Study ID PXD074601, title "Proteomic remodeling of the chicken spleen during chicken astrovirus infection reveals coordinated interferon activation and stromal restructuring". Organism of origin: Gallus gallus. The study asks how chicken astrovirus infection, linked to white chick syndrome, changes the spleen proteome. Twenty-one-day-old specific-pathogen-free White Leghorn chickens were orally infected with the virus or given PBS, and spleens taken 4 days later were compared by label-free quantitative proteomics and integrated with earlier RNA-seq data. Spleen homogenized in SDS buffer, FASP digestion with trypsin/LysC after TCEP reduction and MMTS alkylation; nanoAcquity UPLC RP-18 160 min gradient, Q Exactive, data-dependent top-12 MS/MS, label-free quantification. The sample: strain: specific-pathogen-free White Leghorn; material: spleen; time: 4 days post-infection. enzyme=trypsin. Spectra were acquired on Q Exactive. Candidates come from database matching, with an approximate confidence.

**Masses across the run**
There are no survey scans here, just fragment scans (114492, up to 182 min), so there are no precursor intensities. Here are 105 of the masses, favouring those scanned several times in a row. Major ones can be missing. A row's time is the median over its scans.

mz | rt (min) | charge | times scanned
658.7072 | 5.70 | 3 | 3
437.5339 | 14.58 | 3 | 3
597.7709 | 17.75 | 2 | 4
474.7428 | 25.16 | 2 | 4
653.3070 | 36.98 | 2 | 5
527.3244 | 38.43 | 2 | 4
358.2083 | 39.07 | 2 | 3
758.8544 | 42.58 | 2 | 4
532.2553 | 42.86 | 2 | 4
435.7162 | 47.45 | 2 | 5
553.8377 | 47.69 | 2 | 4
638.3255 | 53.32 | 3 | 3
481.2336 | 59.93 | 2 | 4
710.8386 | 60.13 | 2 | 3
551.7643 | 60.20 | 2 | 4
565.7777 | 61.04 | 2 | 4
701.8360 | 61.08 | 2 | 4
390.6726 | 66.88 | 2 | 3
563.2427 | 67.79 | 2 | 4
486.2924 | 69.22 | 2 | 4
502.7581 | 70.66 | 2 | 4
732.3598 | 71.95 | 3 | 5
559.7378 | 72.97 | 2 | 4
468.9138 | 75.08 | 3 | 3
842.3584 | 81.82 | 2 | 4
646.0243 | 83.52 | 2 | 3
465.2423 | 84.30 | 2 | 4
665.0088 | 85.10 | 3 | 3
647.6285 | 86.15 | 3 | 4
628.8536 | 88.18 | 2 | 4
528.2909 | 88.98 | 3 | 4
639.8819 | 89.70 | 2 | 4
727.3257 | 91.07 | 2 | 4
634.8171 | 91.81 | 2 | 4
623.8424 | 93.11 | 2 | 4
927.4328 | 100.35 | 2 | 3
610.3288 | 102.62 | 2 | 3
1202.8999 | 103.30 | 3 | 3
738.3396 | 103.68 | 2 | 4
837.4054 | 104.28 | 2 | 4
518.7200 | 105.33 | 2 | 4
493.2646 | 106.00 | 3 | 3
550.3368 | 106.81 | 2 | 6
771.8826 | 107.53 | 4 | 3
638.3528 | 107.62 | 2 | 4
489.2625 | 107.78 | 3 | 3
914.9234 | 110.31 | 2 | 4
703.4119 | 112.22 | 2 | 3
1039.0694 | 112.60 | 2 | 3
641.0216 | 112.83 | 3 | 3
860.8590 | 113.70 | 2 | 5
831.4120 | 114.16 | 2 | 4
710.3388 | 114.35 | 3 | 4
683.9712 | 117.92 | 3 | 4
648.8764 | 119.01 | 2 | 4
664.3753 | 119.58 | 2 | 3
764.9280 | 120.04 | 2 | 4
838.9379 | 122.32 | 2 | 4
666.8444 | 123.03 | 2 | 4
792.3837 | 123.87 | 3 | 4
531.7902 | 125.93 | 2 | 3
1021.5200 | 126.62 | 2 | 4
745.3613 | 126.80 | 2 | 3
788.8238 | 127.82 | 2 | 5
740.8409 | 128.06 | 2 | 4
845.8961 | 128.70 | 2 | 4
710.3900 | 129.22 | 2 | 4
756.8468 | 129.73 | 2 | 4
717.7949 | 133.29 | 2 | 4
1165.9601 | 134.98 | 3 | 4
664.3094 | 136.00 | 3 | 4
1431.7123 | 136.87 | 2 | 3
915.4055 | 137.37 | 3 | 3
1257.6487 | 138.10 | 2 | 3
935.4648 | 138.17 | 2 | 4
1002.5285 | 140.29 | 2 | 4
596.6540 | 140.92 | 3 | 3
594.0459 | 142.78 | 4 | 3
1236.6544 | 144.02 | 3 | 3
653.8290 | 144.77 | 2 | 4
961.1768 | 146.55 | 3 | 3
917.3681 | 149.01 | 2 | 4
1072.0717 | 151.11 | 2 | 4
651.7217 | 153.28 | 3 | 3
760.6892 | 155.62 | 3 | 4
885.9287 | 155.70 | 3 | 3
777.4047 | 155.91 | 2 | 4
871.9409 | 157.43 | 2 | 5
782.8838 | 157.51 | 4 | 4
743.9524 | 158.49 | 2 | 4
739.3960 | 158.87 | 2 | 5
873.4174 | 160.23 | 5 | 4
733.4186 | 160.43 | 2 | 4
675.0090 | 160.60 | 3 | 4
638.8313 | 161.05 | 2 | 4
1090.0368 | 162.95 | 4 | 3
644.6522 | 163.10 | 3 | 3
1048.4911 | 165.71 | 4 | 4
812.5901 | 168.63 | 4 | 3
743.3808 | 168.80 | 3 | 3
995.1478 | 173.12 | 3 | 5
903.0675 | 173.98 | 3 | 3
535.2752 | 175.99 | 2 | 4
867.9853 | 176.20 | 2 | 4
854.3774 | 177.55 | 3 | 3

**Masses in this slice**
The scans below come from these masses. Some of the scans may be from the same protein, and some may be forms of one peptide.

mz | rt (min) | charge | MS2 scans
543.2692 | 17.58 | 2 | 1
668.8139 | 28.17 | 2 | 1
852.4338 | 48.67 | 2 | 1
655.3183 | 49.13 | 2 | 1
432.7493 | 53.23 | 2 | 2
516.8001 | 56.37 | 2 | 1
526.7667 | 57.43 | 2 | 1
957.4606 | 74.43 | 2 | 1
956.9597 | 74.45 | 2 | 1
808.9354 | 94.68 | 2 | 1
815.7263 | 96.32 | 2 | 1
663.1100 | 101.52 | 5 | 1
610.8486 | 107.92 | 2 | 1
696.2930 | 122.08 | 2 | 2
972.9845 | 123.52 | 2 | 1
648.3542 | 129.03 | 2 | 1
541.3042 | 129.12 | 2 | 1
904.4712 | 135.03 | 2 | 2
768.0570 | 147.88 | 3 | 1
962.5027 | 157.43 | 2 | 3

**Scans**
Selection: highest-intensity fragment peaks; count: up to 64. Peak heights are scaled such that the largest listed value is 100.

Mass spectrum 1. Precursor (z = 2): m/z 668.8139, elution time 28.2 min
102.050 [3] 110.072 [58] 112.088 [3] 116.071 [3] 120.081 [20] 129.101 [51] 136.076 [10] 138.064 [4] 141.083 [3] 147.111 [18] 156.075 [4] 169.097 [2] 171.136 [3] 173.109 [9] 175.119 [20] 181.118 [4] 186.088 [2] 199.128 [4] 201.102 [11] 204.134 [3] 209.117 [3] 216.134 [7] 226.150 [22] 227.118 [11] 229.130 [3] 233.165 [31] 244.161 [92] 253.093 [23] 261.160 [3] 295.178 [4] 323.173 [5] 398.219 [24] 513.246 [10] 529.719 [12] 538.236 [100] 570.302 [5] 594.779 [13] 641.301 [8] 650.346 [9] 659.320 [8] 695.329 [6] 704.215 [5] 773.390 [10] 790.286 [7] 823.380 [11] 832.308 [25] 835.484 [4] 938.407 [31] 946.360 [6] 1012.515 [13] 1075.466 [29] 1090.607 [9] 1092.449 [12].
Match: FIHDQC(+45.99)SSKPK picked at isotope +1
Probability: 0.99
Marked peaks: 147.11 (y1 +K), 823.38 (y7), 938.41 (y8 +D), 1075.47 (y9 +H), 538.24 (y9^2+), 594.78 (y10^2+ +I), 261.16 (b2 +FI), 398.22 (b3 +H), 513.25 (b4 +D), 641.30 (b5 +Q), 129.10 (y1-H2O), 529.72 (y9-NH3^2+), 946.36 (b8-H2O), 233.17 (a2), 216.13 (int SK), 253.09 (int HD), 110.07 (H immonium), 120.08 (F immonium)

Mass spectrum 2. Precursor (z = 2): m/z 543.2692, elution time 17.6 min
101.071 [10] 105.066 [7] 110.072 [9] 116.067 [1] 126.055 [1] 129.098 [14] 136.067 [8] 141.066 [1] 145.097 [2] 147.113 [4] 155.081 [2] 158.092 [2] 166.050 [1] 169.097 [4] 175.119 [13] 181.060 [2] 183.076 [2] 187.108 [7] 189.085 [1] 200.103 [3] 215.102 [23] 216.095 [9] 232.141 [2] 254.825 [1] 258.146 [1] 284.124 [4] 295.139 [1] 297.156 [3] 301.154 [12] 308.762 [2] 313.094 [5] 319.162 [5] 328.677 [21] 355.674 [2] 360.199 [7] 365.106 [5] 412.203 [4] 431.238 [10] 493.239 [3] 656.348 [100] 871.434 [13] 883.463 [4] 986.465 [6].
Match: VDSQPQAGAGR
Probability: 0.99
Marked peaks: 175.12 (y1 +R), 232.14 (y2 +G), 360.20 (y4 +GA), 431.24 (y5 +A), 656.35 (y7 +PQ), 328.68 (y7^2+), 871.43 (y9 +SQ), 986.47 (y10 +D), 215.10 (b2 +VD), 158.09 (y1-NH3), 284.12 (b3-H2O), 187.11 (a2), 200.10 (int QA), 297.16 (int PQA), 101.07 (Q immonium)

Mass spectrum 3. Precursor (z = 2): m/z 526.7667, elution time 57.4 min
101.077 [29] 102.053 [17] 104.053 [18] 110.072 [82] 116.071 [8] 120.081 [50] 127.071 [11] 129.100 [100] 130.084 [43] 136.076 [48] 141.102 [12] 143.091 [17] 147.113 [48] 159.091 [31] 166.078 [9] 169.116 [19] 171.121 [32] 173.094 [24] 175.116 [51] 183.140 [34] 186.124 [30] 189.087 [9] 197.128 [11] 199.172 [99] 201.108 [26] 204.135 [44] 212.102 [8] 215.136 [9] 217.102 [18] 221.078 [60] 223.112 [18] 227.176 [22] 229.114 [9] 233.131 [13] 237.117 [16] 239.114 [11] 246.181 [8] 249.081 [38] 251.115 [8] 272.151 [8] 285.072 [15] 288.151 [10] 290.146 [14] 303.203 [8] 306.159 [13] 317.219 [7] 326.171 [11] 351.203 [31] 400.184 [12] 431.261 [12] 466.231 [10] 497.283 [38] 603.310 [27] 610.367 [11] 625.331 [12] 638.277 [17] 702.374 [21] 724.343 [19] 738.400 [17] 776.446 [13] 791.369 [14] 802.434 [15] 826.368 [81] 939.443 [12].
Match: LLSTGDDFGK
Probability: 0.99
Marked peaks: 147.11 (y1 +K), 204.14 (y2 +G), 351.20 (y3 +F), 466.23 (y4 +D), 638.28 (y6 +GD), 939.44 (y9 +LST), 227.18 (b2 +LL), 186.12 (y2-H2O), 120.08 (F immonium)

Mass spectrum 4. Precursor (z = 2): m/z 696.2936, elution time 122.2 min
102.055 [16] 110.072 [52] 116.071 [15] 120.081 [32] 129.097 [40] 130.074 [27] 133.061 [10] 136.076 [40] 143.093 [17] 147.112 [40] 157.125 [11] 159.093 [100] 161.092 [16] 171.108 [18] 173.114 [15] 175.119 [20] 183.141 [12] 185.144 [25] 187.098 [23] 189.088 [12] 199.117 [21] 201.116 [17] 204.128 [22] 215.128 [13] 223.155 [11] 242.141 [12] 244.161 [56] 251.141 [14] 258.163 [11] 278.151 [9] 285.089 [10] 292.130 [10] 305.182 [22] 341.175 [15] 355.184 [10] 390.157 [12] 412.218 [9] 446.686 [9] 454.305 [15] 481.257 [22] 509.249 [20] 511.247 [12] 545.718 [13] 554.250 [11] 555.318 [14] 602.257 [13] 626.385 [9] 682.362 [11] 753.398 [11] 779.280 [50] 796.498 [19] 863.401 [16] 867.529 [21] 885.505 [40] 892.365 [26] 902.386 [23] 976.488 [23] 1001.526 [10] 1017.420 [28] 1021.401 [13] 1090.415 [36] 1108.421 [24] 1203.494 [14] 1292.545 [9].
Match: STWDC(+45.99)AYQIMK
Probability: 0.99
Marked peaks: 147.11 (y1 +K), 278.15 (y2 +M), 682.36 (y5 +YQI), 753.40 (y6 +A), 902.39 (y7 +C(+45.99)), 1017.42 (y8 +D), 1203.49 (y9 +W), 602.26 (y9^2+), 189.09 (b2 +ST), 161.09 (a2), 136.08 (Y immonium), 159.09 (W immonium)

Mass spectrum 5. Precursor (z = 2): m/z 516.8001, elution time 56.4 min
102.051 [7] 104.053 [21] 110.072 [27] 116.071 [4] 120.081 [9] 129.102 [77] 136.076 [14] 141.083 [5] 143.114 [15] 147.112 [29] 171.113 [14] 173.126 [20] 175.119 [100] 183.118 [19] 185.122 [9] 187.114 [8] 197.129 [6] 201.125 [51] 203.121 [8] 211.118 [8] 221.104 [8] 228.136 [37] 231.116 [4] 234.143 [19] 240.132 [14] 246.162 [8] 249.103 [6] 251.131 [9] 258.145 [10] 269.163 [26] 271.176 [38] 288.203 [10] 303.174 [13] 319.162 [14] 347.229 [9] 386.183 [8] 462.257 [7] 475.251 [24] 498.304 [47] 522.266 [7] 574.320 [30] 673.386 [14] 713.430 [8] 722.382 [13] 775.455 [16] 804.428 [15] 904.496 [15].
Match: KESILDLSK
Probability: 0.90
Marked peaks: 147.11 (y1 +K), 234.14 (y2 +S), 347.23 (y3 +L), 462.26 (y4 +D), 775.46 (y7 +SIL), 904.50 (y8 +E), 258.15 (b2 +KE), 129.10 (y1-H2O), 240.13 (b2-H2O)
Probably co-isolated: EVMVVGVGDK/2 at m/z 516.77, with 319.16 (y3), 475.25 (y5), 574.32 (y6), 673.39 (y7), 804.43 (y8)

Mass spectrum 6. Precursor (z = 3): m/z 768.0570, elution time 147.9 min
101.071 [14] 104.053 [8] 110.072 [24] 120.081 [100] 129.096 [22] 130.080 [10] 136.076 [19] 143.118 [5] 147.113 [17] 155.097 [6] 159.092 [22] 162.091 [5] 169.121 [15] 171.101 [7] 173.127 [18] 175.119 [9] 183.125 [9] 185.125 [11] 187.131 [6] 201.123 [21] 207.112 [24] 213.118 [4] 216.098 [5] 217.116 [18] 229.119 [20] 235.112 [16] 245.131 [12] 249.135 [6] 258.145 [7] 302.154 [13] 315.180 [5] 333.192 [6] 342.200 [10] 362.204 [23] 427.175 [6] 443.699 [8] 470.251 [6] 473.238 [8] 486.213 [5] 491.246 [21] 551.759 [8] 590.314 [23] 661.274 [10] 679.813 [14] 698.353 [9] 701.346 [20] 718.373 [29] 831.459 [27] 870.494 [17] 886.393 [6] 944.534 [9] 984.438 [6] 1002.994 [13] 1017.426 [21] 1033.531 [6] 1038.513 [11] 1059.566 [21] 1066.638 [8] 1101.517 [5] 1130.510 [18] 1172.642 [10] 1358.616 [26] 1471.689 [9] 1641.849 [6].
Match: FSASMHPQMLLDLLQVESQK
Probability: 0.99
Marked peaks: 147.11 (y1 +K), 362.20 (y3 +SQ), 491.25 (y4 +E), 590.31 (y5 +V), 718.37 (y6 +Q), 831.46 (y7 +L), 944.53 (y8 +L), 1059.57 (y9 +D), 1172.64 (y10 +L), 235.11 (b2 +FS), 661.27 (b6), 886.39 (b8 +PQ), 443.70 (b8^2+), 1017.43 (b9 +M), 1130.51 (b10 +L), 1358.62 (b12 +LD), 679.81 (b12^2+), 1471.69 (b13 +L), 258.15 (y2-NH3), 473.24 (y4-H2O), 701.35 (y6-NH3), 207.11 (a2), 201.12 (int LD-CO), 216.10 (int SQ), 229.12 (int LD), 245.13 (int ML), 342.20 (int LLD), 427.18 (int ASMH), 698.35 (int PQMLLD), 101.07 (Q immonium), 104.05 (M immonium), 110.07 (H immonium), 120.08 (F immonium)

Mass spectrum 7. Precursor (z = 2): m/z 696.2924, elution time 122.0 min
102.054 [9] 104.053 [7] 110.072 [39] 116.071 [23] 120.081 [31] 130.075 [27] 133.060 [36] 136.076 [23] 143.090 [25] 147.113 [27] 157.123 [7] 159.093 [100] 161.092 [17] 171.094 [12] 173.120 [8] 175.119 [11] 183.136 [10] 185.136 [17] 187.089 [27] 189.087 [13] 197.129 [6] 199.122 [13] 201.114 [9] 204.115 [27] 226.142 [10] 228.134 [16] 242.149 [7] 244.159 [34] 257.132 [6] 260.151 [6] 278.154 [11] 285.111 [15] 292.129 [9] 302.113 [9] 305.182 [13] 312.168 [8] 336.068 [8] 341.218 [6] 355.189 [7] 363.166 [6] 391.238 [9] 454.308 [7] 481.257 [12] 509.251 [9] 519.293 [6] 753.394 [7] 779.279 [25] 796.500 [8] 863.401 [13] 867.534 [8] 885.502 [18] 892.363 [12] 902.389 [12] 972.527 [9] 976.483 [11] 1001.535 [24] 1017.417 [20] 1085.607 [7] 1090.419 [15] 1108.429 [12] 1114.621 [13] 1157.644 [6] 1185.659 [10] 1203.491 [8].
Same precursor as scan 4 and at about the same time. Recurring here: scan 4's b2, y1, y2, y6, y7, y8 and y9.
Match: STWDC(+45.99)AYQIMK
Probability: 0.99
Marked peaks: 147.11 (y1 +K), 278.15 (y2 +M), 391.24 (y3 +I), 519.29 (y4 +Q), 753.39 (y6 +AY), 902.39 (y7 +C(+45.99)), 1017.42 (y8 +D), 1203.49 (y9 +W), 189.09 (b2 +ST), 161.09 (a2), 336.07 (int DC(+45.99)A), 363.17 (int AYQ), 104.05 (M immonium), 136.08 (Y immonium), 159.09 (W immonium)

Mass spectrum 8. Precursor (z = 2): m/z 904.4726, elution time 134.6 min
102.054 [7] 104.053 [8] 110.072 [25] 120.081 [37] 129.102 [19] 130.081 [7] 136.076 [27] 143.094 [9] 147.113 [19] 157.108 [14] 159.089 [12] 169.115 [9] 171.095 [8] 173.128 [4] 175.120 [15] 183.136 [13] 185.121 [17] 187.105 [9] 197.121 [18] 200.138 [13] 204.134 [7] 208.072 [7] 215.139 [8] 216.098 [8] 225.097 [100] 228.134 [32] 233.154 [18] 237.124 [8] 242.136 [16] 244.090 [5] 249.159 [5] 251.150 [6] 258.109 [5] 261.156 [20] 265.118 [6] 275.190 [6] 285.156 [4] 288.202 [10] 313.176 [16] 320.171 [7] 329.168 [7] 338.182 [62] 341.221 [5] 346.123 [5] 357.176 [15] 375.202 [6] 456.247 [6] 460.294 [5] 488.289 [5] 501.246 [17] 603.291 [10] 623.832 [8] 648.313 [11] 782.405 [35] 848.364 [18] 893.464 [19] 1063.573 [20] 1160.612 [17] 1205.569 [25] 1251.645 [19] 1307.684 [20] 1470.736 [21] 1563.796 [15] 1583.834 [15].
Match: SHLYFWTLEGNSLIK
Probability: 0.90
Marked peaks: 147.11 (y1 +K), 1160.61 (y10), 1307.68 (y11 +F), 1470.74 (y12 +Y), 1583.83 (y13 +L), 225.10 (b2 +SH), 338.18 (b3 +L), 501.25 (b4 +Y), 648.31 (b5 +F), 129.10 (y1-H2O), 320.17 (b3-H2O), 215.14 (int TL), 251.15 (int HL), 102.05 (E immonium), 110.07 (H immonium), 120.08 (F immonium), 136.08 (Y immonium), 159.09 (W immonium)

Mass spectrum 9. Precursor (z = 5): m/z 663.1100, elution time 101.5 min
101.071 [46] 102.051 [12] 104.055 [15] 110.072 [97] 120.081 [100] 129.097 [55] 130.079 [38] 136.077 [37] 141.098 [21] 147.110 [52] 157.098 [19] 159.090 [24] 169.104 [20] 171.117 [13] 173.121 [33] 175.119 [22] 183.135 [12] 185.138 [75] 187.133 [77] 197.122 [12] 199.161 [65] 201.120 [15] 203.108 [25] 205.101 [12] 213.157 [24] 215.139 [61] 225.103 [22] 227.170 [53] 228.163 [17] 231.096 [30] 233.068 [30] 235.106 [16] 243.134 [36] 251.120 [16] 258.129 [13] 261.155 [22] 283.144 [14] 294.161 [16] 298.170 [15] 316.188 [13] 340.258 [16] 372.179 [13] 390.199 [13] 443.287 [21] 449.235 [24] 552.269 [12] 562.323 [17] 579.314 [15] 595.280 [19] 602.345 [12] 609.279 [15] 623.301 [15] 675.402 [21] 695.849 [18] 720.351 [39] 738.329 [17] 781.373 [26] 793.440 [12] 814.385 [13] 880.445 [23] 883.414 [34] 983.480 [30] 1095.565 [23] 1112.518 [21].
Match: APSHVYGGHSSHVTNVDFLC(+45.99)EDTHLISTGGK
Probability: 0.60
Marked peaks: 147.11 (y1 +K), 261.16 (y3 +GG), 449.24 (y5 +ST), 562.32 (y6 +I), 675.40 (y7 +L), 609.28 (b12^2+), 110.07 (H immonium), 120.08 (F immonium), 136.08 (Y immonium)

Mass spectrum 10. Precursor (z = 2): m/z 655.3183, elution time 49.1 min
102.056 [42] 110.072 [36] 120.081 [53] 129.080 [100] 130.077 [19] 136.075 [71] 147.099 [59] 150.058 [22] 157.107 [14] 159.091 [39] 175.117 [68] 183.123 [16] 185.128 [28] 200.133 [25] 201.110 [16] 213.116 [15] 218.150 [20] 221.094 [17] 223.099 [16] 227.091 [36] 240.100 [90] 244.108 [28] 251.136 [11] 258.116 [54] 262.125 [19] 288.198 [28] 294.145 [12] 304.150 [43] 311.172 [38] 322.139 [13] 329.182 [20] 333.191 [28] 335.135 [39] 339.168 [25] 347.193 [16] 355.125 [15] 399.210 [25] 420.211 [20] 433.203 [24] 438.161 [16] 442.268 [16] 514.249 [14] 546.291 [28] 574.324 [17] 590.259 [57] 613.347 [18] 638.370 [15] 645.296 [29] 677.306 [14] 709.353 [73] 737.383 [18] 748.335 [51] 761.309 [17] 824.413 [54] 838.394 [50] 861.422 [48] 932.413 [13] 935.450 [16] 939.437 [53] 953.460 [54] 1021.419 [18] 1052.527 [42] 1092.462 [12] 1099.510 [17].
Match: EQVESYNLEAK
Probability: 0.99
Marked peaks: 218.15 (y2 +AK), 347.19 (y3 +E), 574.32 (y5 +NL), 737.38 (y6 +Y), 824.41 (y7 +S), 953.46 (y8 +E), 1052.53 (y9 +V), 442.27 (y4-H2O), 935.45 (y8-H2O), 240.10 (b2-H2O), 339.17 (b3-H2O), 102.06 (a1), 329.18 (a3), 136.08 (Y immonium)
Probably co-isolated: EDQTEYLEER/2 at m/z 656.29, with 175.12 (y1), 433.20 (y3), 546.29 (y4), 709.35 (y5), 838.39 (y6), 939.44 (y7)

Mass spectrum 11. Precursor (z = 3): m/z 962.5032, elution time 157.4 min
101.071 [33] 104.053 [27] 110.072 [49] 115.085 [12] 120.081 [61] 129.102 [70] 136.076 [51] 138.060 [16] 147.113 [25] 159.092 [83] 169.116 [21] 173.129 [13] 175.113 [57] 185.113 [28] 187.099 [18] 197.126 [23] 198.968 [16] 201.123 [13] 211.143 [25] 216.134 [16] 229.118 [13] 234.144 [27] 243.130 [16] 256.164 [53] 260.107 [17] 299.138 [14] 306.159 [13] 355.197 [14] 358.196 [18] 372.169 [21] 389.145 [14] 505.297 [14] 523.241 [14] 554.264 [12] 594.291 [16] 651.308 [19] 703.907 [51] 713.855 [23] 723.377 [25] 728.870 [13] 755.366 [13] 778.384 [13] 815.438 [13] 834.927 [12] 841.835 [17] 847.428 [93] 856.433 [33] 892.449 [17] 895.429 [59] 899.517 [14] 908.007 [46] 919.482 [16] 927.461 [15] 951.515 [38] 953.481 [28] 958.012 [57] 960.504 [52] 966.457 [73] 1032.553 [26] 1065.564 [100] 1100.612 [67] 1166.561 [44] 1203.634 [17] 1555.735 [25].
Match: EVQELQLEREMALAANRSLAEQNLK picked at isotope +2
Probability: 0.55
Next best: YAHWVVSQPPDTYLKPLMTELLQR 0.05
Marked peaks (first sequence): 147.11 (y1 +K), 815.44 (y15^2+), 958.01 (y17^2+ +RE), 229.12 (b2 +EV), 856.43 (b15^2+), 129.10 (y1-H2O), 847.43 (b15-H2O^2+), 201.12 (a2), 101.07 (Q immonium), 104.05 (M immonium)

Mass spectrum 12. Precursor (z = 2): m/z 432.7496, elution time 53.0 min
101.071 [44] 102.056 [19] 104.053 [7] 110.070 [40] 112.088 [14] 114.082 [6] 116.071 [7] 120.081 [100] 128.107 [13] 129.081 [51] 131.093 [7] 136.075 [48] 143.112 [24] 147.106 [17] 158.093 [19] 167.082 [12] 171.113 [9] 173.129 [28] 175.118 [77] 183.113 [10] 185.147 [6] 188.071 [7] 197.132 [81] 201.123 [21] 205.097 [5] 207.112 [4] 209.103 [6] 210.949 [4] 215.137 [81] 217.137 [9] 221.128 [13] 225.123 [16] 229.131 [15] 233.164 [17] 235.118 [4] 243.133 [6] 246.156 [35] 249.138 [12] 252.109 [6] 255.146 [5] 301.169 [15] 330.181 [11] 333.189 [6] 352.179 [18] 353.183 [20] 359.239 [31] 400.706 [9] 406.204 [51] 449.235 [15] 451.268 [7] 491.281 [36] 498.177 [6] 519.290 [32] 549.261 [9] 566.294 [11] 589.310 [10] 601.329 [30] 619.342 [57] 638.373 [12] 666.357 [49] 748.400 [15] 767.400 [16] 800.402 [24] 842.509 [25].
Match: TLGFSLAR
Probability: 0.25
Marked peaks: 175.12 (y1 +R), 246.16 (y2 +A), 359.24 (y3 +L), 215.14 (b2 +TL), 619.34 (b6), 158.09 (y1-NH3), 229.13 (y2-NH3), 197.13 (b2-H2O), 601.33 (b6-H2O), 112.09 (R-NH3 immonium), 120.08 (F immonium)

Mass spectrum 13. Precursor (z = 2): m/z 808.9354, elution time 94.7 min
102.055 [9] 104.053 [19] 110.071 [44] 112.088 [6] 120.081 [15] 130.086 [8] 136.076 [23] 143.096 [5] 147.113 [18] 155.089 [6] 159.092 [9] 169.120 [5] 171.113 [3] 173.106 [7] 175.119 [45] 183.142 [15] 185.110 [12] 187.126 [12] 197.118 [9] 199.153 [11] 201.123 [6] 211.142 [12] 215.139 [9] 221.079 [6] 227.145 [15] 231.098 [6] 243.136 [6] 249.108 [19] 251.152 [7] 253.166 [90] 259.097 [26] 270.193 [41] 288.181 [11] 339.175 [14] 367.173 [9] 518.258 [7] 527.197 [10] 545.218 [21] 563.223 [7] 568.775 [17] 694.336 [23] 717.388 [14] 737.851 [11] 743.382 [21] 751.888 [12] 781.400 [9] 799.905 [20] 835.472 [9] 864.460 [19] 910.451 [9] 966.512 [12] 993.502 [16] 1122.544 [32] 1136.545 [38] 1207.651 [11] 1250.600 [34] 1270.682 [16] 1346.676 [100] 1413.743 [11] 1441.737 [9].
Match: IRPLPEEMIQYAR picked at isotope +1
Probability: 0.99
Marked peaks: 175.12 (y1 +R), 781.40 (y6), 910.45 (y7 +E), 1136.55 (y9 +PE), 568.78 (y9^2+), 1346.68 (y11 +PL), 751.89 (y12^2+ +R), 270.19 (b2 +IR), 835.47 (b7), 966.51 (b8 +M), 1207.65 (b10 +IQ), 1441.74 (b12 +YA), 743.38 (y12-NH3^2+), 253.17 (b2-NH3), 211.14 (int PL), 102.06 (E immonium), 104.05 (M immonium), 112.09 (R-NH3 immonium), 136.08 (Y immonium)

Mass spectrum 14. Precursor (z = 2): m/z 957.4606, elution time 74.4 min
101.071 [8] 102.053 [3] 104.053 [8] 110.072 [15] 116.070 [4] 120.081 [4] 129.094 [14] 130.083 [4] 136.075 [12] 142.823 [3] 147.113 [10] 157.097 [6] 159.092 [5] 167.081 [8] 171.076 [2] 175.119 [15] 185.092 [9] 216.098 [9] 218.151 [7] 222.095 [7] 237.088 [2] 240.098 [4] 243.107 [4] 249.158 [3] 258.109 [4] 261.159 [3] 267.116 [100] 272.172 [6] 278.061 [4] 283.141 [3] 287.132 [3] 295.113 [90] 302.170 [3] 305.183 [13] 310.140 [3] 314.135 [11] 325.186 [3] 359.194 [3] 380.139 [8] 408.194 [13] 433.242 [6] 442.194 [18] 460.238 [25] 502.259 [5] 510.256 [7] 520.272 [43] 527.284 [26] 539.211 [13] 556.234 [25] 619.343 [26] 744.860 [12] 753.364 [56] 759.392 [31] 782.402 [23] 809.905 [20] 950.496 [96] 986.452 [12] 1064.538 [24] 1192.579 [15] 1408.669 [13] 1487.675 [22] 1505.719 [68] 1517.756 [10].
Match: MYLPSEQNPAYVSQSAK picked at isotope +1
Probability: 0.99
Marked peaks: 147.11 (y1 +K), 218.15 (y2 +A), 305.18 (y3 +S), 433.24 (y4 +Q), 520.27 (y5 +S), 619.34 (y6 +V), 782.40 (y7 +Y), 950.50 (y9 +PA), 1064.54 (y10 +N), 1192.58 (y11 +Q), 1408.67 (y13 +SE), 1505.72 (y14 +P), 753.36 (y14^2+), 809.91 (y15^2+ +L), 295.11 (b2 +MY), 408.19 (b3 +L), 502.26 (y5-H2O), 744.86 (y14-NH3^2+), 267.12 (a2), 157.10 (int PS-CO), 167.08 (int PS-H2O), 185.09 (int PS), 216.10 (int SQ), 240.10 (int EQ-H2O), 243.11 (int QN), 258.11 (int EQ), 283.14 (int NPA), 287.13 (int QSA), 314.14 (int PSE), 442.19 (int PSEQ), 556.23 (int PSEQN), 101.07 (Q immonium), 104.05 (M immonium), 136.08 (Y immonium)

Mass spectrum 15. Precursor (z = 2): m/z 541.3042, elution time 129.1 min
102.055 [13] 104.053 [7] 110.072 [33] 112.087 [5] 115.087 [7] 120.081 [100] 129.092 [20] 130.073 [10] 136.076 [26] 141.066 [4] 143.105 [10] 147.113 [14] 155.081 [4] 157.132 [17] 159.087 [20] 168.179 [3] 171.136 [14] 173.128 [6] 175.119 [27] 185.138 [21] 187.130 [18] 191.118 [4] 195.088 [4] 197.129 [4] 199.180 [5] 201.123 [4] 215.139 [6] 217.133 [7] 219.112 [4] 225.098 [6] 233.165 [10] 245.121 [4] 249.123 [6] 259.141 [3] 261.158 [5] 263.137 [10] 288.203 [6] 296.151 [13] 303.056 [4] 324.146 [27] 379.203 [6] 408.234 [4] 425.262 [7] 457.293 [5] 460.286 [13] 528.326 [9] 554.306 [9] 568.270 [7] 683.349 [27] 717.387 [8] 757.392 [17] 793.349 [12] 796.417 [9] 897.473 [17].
Match: LATIEEHLR
Probability: 0.99
Marked peaks: 175.12 (y1 +R), 288.20 (y2 +L), 425.26 (y3 +H), 554.31 (y4 +E), 683.35 (y5 +E), 897.47 (y7 +TI), 408.23 (y3-NH3), 157.13 (a2), 102.06 (E immonium), 110.07 (H immonium), 112.09 (R-NH3 immonium)

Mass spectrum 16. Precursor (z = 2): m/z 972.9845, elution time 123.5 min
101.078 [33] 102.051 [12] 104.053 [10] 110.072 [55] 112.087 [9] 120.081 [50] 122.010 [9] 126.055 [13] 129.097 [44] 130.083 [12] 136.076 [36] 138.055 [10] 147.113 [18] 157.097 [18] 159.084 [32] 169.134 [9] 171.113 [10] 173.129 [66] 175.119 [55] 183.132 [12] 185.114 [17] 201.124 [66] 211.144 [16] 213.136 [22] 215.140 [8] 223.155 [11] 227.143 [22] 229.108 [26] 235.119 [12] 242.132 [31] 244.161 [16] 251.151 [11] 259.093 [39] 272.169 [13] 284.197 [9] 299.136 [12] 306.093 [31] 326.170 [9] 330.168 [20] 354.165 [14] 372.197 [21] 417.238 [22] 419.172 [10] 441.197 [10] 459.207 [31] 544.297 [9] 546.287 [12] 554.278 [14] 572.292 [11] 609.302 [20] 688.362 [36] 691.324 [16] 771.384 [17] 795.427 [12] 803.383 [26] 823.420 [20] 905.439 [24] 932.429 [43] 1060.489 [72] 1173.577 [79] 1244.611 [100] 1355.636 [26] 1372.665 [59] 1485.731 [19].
Match: TVEELQALQEDAAEIER picked at isotope +1
Probability: 0.99
Marked peaks: 175.12 (y1 +R), 417.24 (y3 +IE), 546.29 (y4 +E), 688.36 (y6 +AA), 803.38 (y7 +D), 932.43 (y8 +E), 1060.49 (y9 +Q), 1173.58 (y10 +L), 1244.61 (y11 +A), 1372.67 (y12 +Q), 1485.73 (y13 +L), 201.12 (b2 +TV), 330.17 (b3 +E), 459.21 (b4 +E), 572.29 (b5 +L), 771.38 (b7 +QA), 1355.64 (y12-NH3), 441.20 (b4-H2O), 554.28 (b5-H2O), 173.13 (a2), 544.30 (a5), 259.09 (int EE), 112.09 (R-NH3 immonium)

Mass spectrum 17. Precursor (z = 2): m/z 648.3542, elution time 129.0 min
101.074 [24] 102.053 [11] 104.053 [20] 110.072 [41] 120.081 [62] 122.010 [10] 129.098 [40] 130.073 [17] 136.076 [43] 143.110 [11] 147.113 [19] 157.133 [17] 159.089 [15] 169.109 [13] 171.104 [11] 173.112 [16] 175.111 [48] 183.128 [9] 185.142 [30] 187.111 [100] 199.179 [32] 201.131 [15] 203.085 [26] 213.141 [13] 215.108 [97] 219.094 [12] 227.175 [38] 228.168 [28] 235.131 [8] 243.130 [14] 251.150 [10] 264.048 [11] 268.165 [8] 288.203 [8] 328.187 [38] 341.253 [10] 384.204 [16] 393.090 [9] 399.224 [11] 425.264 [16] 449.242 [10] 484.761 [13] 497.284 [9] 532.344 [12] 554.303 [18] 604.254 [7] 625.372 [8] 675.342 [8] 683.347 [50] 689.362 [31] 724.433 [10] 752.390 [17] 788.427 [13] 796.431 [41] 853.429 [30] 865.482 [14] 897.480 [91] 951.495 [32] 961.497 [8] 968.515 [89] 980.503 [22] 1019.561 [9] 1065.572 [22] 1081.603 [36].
Relative to scan 15, the neutral mass is about 214.10 Da heavier. Recurring here: scan 15's y2, y3, y4, y5 and y7.
Match: DVLATIEEHLR
Probability: 0.99
Marked peaks: 288.20 (y2 +LR), 425.26 (y3 +H), 554.30 (y4 +E), 683.35 (y5 +E), 796.43 (y6 +I), 897.48 (y7 +T), 449.24 (y7^2+), 968.52 (y8 +A), 484.76 (y8^2+), 1081.60 (y9 +L), 328.19 (b3 +DVL), 399.22 (b4 +A), 951.50 (y8-NH3), 853.43 (b8-H2O), 110.07 (H immonium)

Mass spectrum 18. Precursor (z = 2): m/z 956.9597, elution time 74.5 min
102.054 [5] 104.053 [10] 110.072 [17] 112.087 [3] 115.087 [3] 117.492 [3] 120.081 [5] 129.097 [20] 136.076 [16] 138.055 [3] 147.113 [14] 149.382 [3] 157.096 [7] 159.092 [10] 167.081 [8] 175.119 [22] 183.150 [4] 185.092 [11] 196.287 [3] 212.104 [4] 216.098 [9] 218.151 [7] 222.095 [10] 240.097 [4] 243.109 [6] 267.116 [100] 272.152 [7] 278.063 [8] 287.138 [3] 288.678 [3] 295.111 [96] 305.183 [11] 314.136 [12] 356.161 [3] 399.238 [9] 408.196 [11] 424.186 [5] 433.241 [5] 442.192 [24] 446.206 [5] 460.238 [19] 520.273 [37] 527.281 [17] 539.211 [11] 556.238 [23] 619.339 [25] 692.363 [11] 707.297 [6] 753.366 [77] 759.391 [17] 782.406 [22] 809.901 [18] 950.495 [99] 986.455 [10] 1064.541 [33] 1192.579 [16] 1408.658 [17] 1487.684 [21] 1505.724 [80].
Match: MYLPSEQNPAYVSQSAK
Probability: 0.99
Marked peaks: 147.11 (y1 +K), 218.15 (y2 +A), 305.18 (y3 +S), 433.24 (y4 +Q), 520.27 (y5 +S), 619.34 (y6 +V), 782.41 (y7 +Y), 950.50 (y9 +PA), 1064.54 (y10 +N), 1505.72 (y14), 753.37 (y14^2+), 809.90 (y15^2+ +L), 295.11 (b2 +MY), 408.20 (b3 +L), 267.12 (a2), 157.10 (int PS-CO), 167.08 (int PS-H2O), 185.09 (int PS), 212.10 (int NP), 216.10 (int SQ), 243.11 (int QN), 287.14 (int QSA), 314.14 (int PSE), 442.19 (int PSEQ), 446.21 (int NPAY), 556.24 (int PSEQN), 102.05 (E immonium), 104.05 (M immonium), 136.08 (Y immonium)

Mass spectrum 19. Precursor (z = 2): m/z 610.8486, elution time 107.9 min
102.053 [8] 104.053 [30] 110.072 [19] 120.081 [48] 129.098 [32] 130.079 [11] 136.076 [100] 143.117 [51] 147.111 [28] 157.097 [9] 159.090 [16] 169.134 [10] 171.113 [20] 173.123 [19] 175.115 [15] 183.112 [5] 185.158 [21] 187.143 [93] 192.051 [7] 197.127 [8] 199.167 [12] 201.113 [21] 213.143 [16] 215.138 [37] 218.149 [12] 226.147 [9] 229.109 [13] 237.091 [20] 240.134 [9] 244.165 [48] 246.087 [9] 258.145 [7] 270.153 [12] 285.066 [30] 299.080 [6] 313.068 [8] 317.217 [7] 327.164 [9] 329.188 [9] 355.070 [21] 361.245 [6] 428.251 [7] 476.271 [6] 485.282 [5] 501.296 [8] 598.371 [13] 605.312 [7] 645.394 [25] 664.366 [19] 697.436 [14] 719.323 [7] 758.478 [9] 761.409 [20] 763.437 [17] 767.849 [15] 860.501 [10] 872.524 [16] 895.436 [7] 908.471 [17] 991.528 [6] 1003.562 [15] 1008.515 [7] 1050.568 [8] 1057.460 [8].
Match: GLSSLVYGSIPK
Probability: 0.99
Marked peaks: 147.11 (y1 +K), 244.17 (y2 +P), 501.30 (y5 +GSI), 664.37 (y6 +Y), 763.44 (y7 +V), 1050.57 (y10 +SSL), 171.11 (b2 +GL), 258.15 (b3 +S), 240.13 (b3-H2O), 327.16 (b4-H2O), 143.12 (a2), 136.08 (Y immonium)
Probably co-isolated: TLMNLGSLAVAK/2 at m/z 609.35, with 215.14 (b2), 218.15 (y2), 317.22 (y3), 645.39 (y7), 758.48 (y8), 872.52 (y9), 1003.56 (y10)

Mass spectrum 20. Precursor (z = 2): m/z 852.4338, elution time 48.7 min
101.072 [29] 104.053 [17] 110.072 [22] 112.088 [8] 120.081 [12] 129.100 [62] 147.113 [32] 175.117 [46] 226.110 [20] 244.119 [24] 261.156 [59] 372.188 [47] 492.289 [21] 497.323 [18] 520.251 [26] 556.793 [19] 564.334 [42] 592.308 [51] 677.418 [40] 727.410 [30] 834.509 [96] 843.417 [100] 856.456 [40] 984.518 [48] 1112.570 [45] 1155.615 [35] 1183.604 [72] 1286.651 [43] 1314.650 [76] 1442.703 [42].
Match: RLNITEEQQAMQNK picked at isotope +1
Probability: 0.99
Marked peaks: 147.11 (y1 +K), 261.16 (y2 +N), 520.25 (y4 +MQ), 497.32 (b4), 727.41 (b6 +TE), 856.46 (b7 +E), 984.52 (b8 +Q), 1112.57 (b9 +Q), 556.79 (b9^2+), 1183.60 (b10 +A), 592.31 (b10^2+), 1314.65 (b11 +M), 1442.70 (b12 +Q), 372.19 (y3-NH3), 1155.62 (a10), 1286.65 (a11), 843.42 (precursor-NH3^2+), 101.07 (Q immonium), 104.05 (M immonium), 112.09 (R-NH3 immonium)

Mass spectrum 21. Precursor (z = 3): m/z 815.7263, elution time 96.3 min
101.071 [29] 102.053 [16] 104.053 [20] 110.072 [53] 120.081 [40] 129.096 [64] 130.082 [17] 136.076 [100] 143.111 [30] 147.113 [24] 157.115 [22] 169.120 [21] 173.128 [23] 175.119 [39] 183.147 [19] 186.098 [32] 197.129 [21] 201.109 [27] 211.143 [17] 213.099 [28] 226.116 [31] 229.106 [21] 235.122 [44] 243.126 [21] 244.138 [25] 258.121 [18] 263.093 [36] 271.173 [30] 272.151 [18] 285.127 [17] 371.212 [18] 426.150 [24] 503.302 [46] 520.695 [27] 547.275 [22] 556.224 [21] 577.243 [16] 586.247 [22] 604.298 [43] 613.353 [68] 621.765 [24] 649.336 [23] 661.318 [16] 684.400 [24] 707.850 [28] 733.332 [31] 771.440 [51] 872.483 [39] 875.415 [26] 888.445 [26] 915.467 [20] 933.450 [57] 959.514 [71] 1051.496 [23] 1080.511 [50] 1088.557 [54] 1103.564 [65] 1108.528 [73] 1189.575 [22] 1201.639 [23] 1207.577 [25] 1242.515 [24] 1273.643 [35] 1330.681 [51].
Match: IPMDDFHNNSALESTSAPVLER picked at isotope +2
Probability: 0.90
Marked peaks: 175.12 (y1 +R), 684.40 (y6), 771.44 (y7 +S), 872.48 (y8 +T), 959.51 (y9 +S), 1088.56 (y10 +E), 1201.64 (y11 +L), 1051.50 (y19^2+), 211.14 (b2 +IP), 586.25 (b10^2+), 1242.52 (b11 +A), 621.77 (b11^2+), 577.24 (b10-H2O^2+), 183.15 (a2), 102.05 (E immonium), 104.05 (M immonium), 110.07 (H immonium), 120.08 (F immonium)

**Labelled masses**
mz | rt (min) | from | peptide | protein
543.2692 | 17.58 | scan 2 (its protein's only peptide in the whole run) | VDSQPQAGAGR | DCHS1 (rests on one peptide)
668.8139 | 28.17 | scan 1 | FIHDQC(+45.99)SSKPK picked at isotope +1 | SLC25A1
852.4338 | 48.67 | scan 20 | RLNITEEQQAMQNK picked at isotope +1 | EML1
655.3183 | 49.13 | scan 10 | EQVESYNLEAK | EML1
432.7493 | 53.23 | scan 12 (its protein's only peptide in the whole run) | TLGFSLAR (only a guess) | SETD9, if the peptide is right (rests on one peptide)
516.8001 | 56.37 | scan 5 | KESILDLSK | U6 snRNA-associated Sm-like protein LSm7 (Q5ZL52)
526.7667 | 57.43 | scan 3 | LLSTGDDFGK | EML1
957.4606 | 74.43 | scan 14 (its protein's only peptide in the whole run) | MYLPSEQNPAYVSQSAK picked at isotope +1 | EXOSC10 (rests on one peptide)
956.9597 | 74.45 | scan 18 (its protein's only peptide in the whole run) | MYLPSEQNPAYVSQSAK | EXOSC10 (rests on one peptide)
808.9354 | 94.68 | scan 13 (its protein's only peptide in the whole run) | IRPLPEEMIQYAR picked at isotope +1 | EXOSC10 (rests on one peptide)
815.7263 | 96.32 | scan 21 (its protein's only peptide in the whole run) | IPMDDFHNNSALESTSAPVLER picked at isotope +2 | EXOSC10 (rests on one peptide)
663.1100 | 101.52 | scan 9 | APSHVYGGHSSHVTNVDFLC(+45.99)EDTHLISTGGK (uncertain) | EML1, if the peptide is right
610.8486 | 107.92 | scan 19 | GLSSLVYGSIPK | SLC25A1
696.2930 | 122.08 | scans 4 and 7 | STWDC(+45.99)AYQIMK | SLC25A1
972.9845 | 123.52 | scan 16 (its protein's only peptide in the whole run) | TVEELQALQEDAAEIER picked at isotope +1 | VPS37C (rests on one peptide)
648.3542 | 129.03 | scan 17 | DVLATIEEHLR | AQP3
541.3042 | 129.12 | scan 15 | LATIEEHLR | AQP3
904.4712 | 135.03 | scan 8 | SHLYFWTLEGNSLIK | EML1
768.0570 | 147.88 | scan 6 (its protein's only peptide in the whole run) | FSASMHPQMLLDLLQVESQK | VPS37C (rests on one peptide)
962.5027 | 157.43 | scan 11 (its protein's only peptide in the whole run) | EVQELQLEREMALAANRSLAEQNLK picked at isotope +2 (uncertain) | VPS37C, if the peptide is right (rests on one peptide)

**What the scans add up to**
- Scans 1, 4, 7 and 19: 3 peptides of Citrate transport protein (SLC25A1, A0A8V0ZCP8). These scans cover residues 85-96, 149-159 and 257-267 of its 351 residues.
- Scans 3, 8, 10 and 20: 4 peptides of EMAP like 1 (EML1, A0A8V0YPQ2). These scans cover residues 65-78, 289-299, 479-493 and 839-848 of its 901 residues. Scan 9 may belong here too.
- Scans 6 and 16: 2 peptides of VPS37C subunit of ESCRT-I (VPS37C, A0A8V0ZBP2). These scans cover residues 35-51 and 118-137 of its 383 residues. Scan 11 may belong here too.
- Scans 13, 14, 18 and 21: 3 peptides of Exosome complex component 10 (EXOSC10, A0A8V0ZSG2). These scans cover residues 383-395, 572-593 and 658-674 of its 849 residues.
- Scans 15 and 17: 2 peptides of Aquaporin-3 (AQP3, A0A8V0Y9J6). These scans cover residues 6-16 of its 297 residues.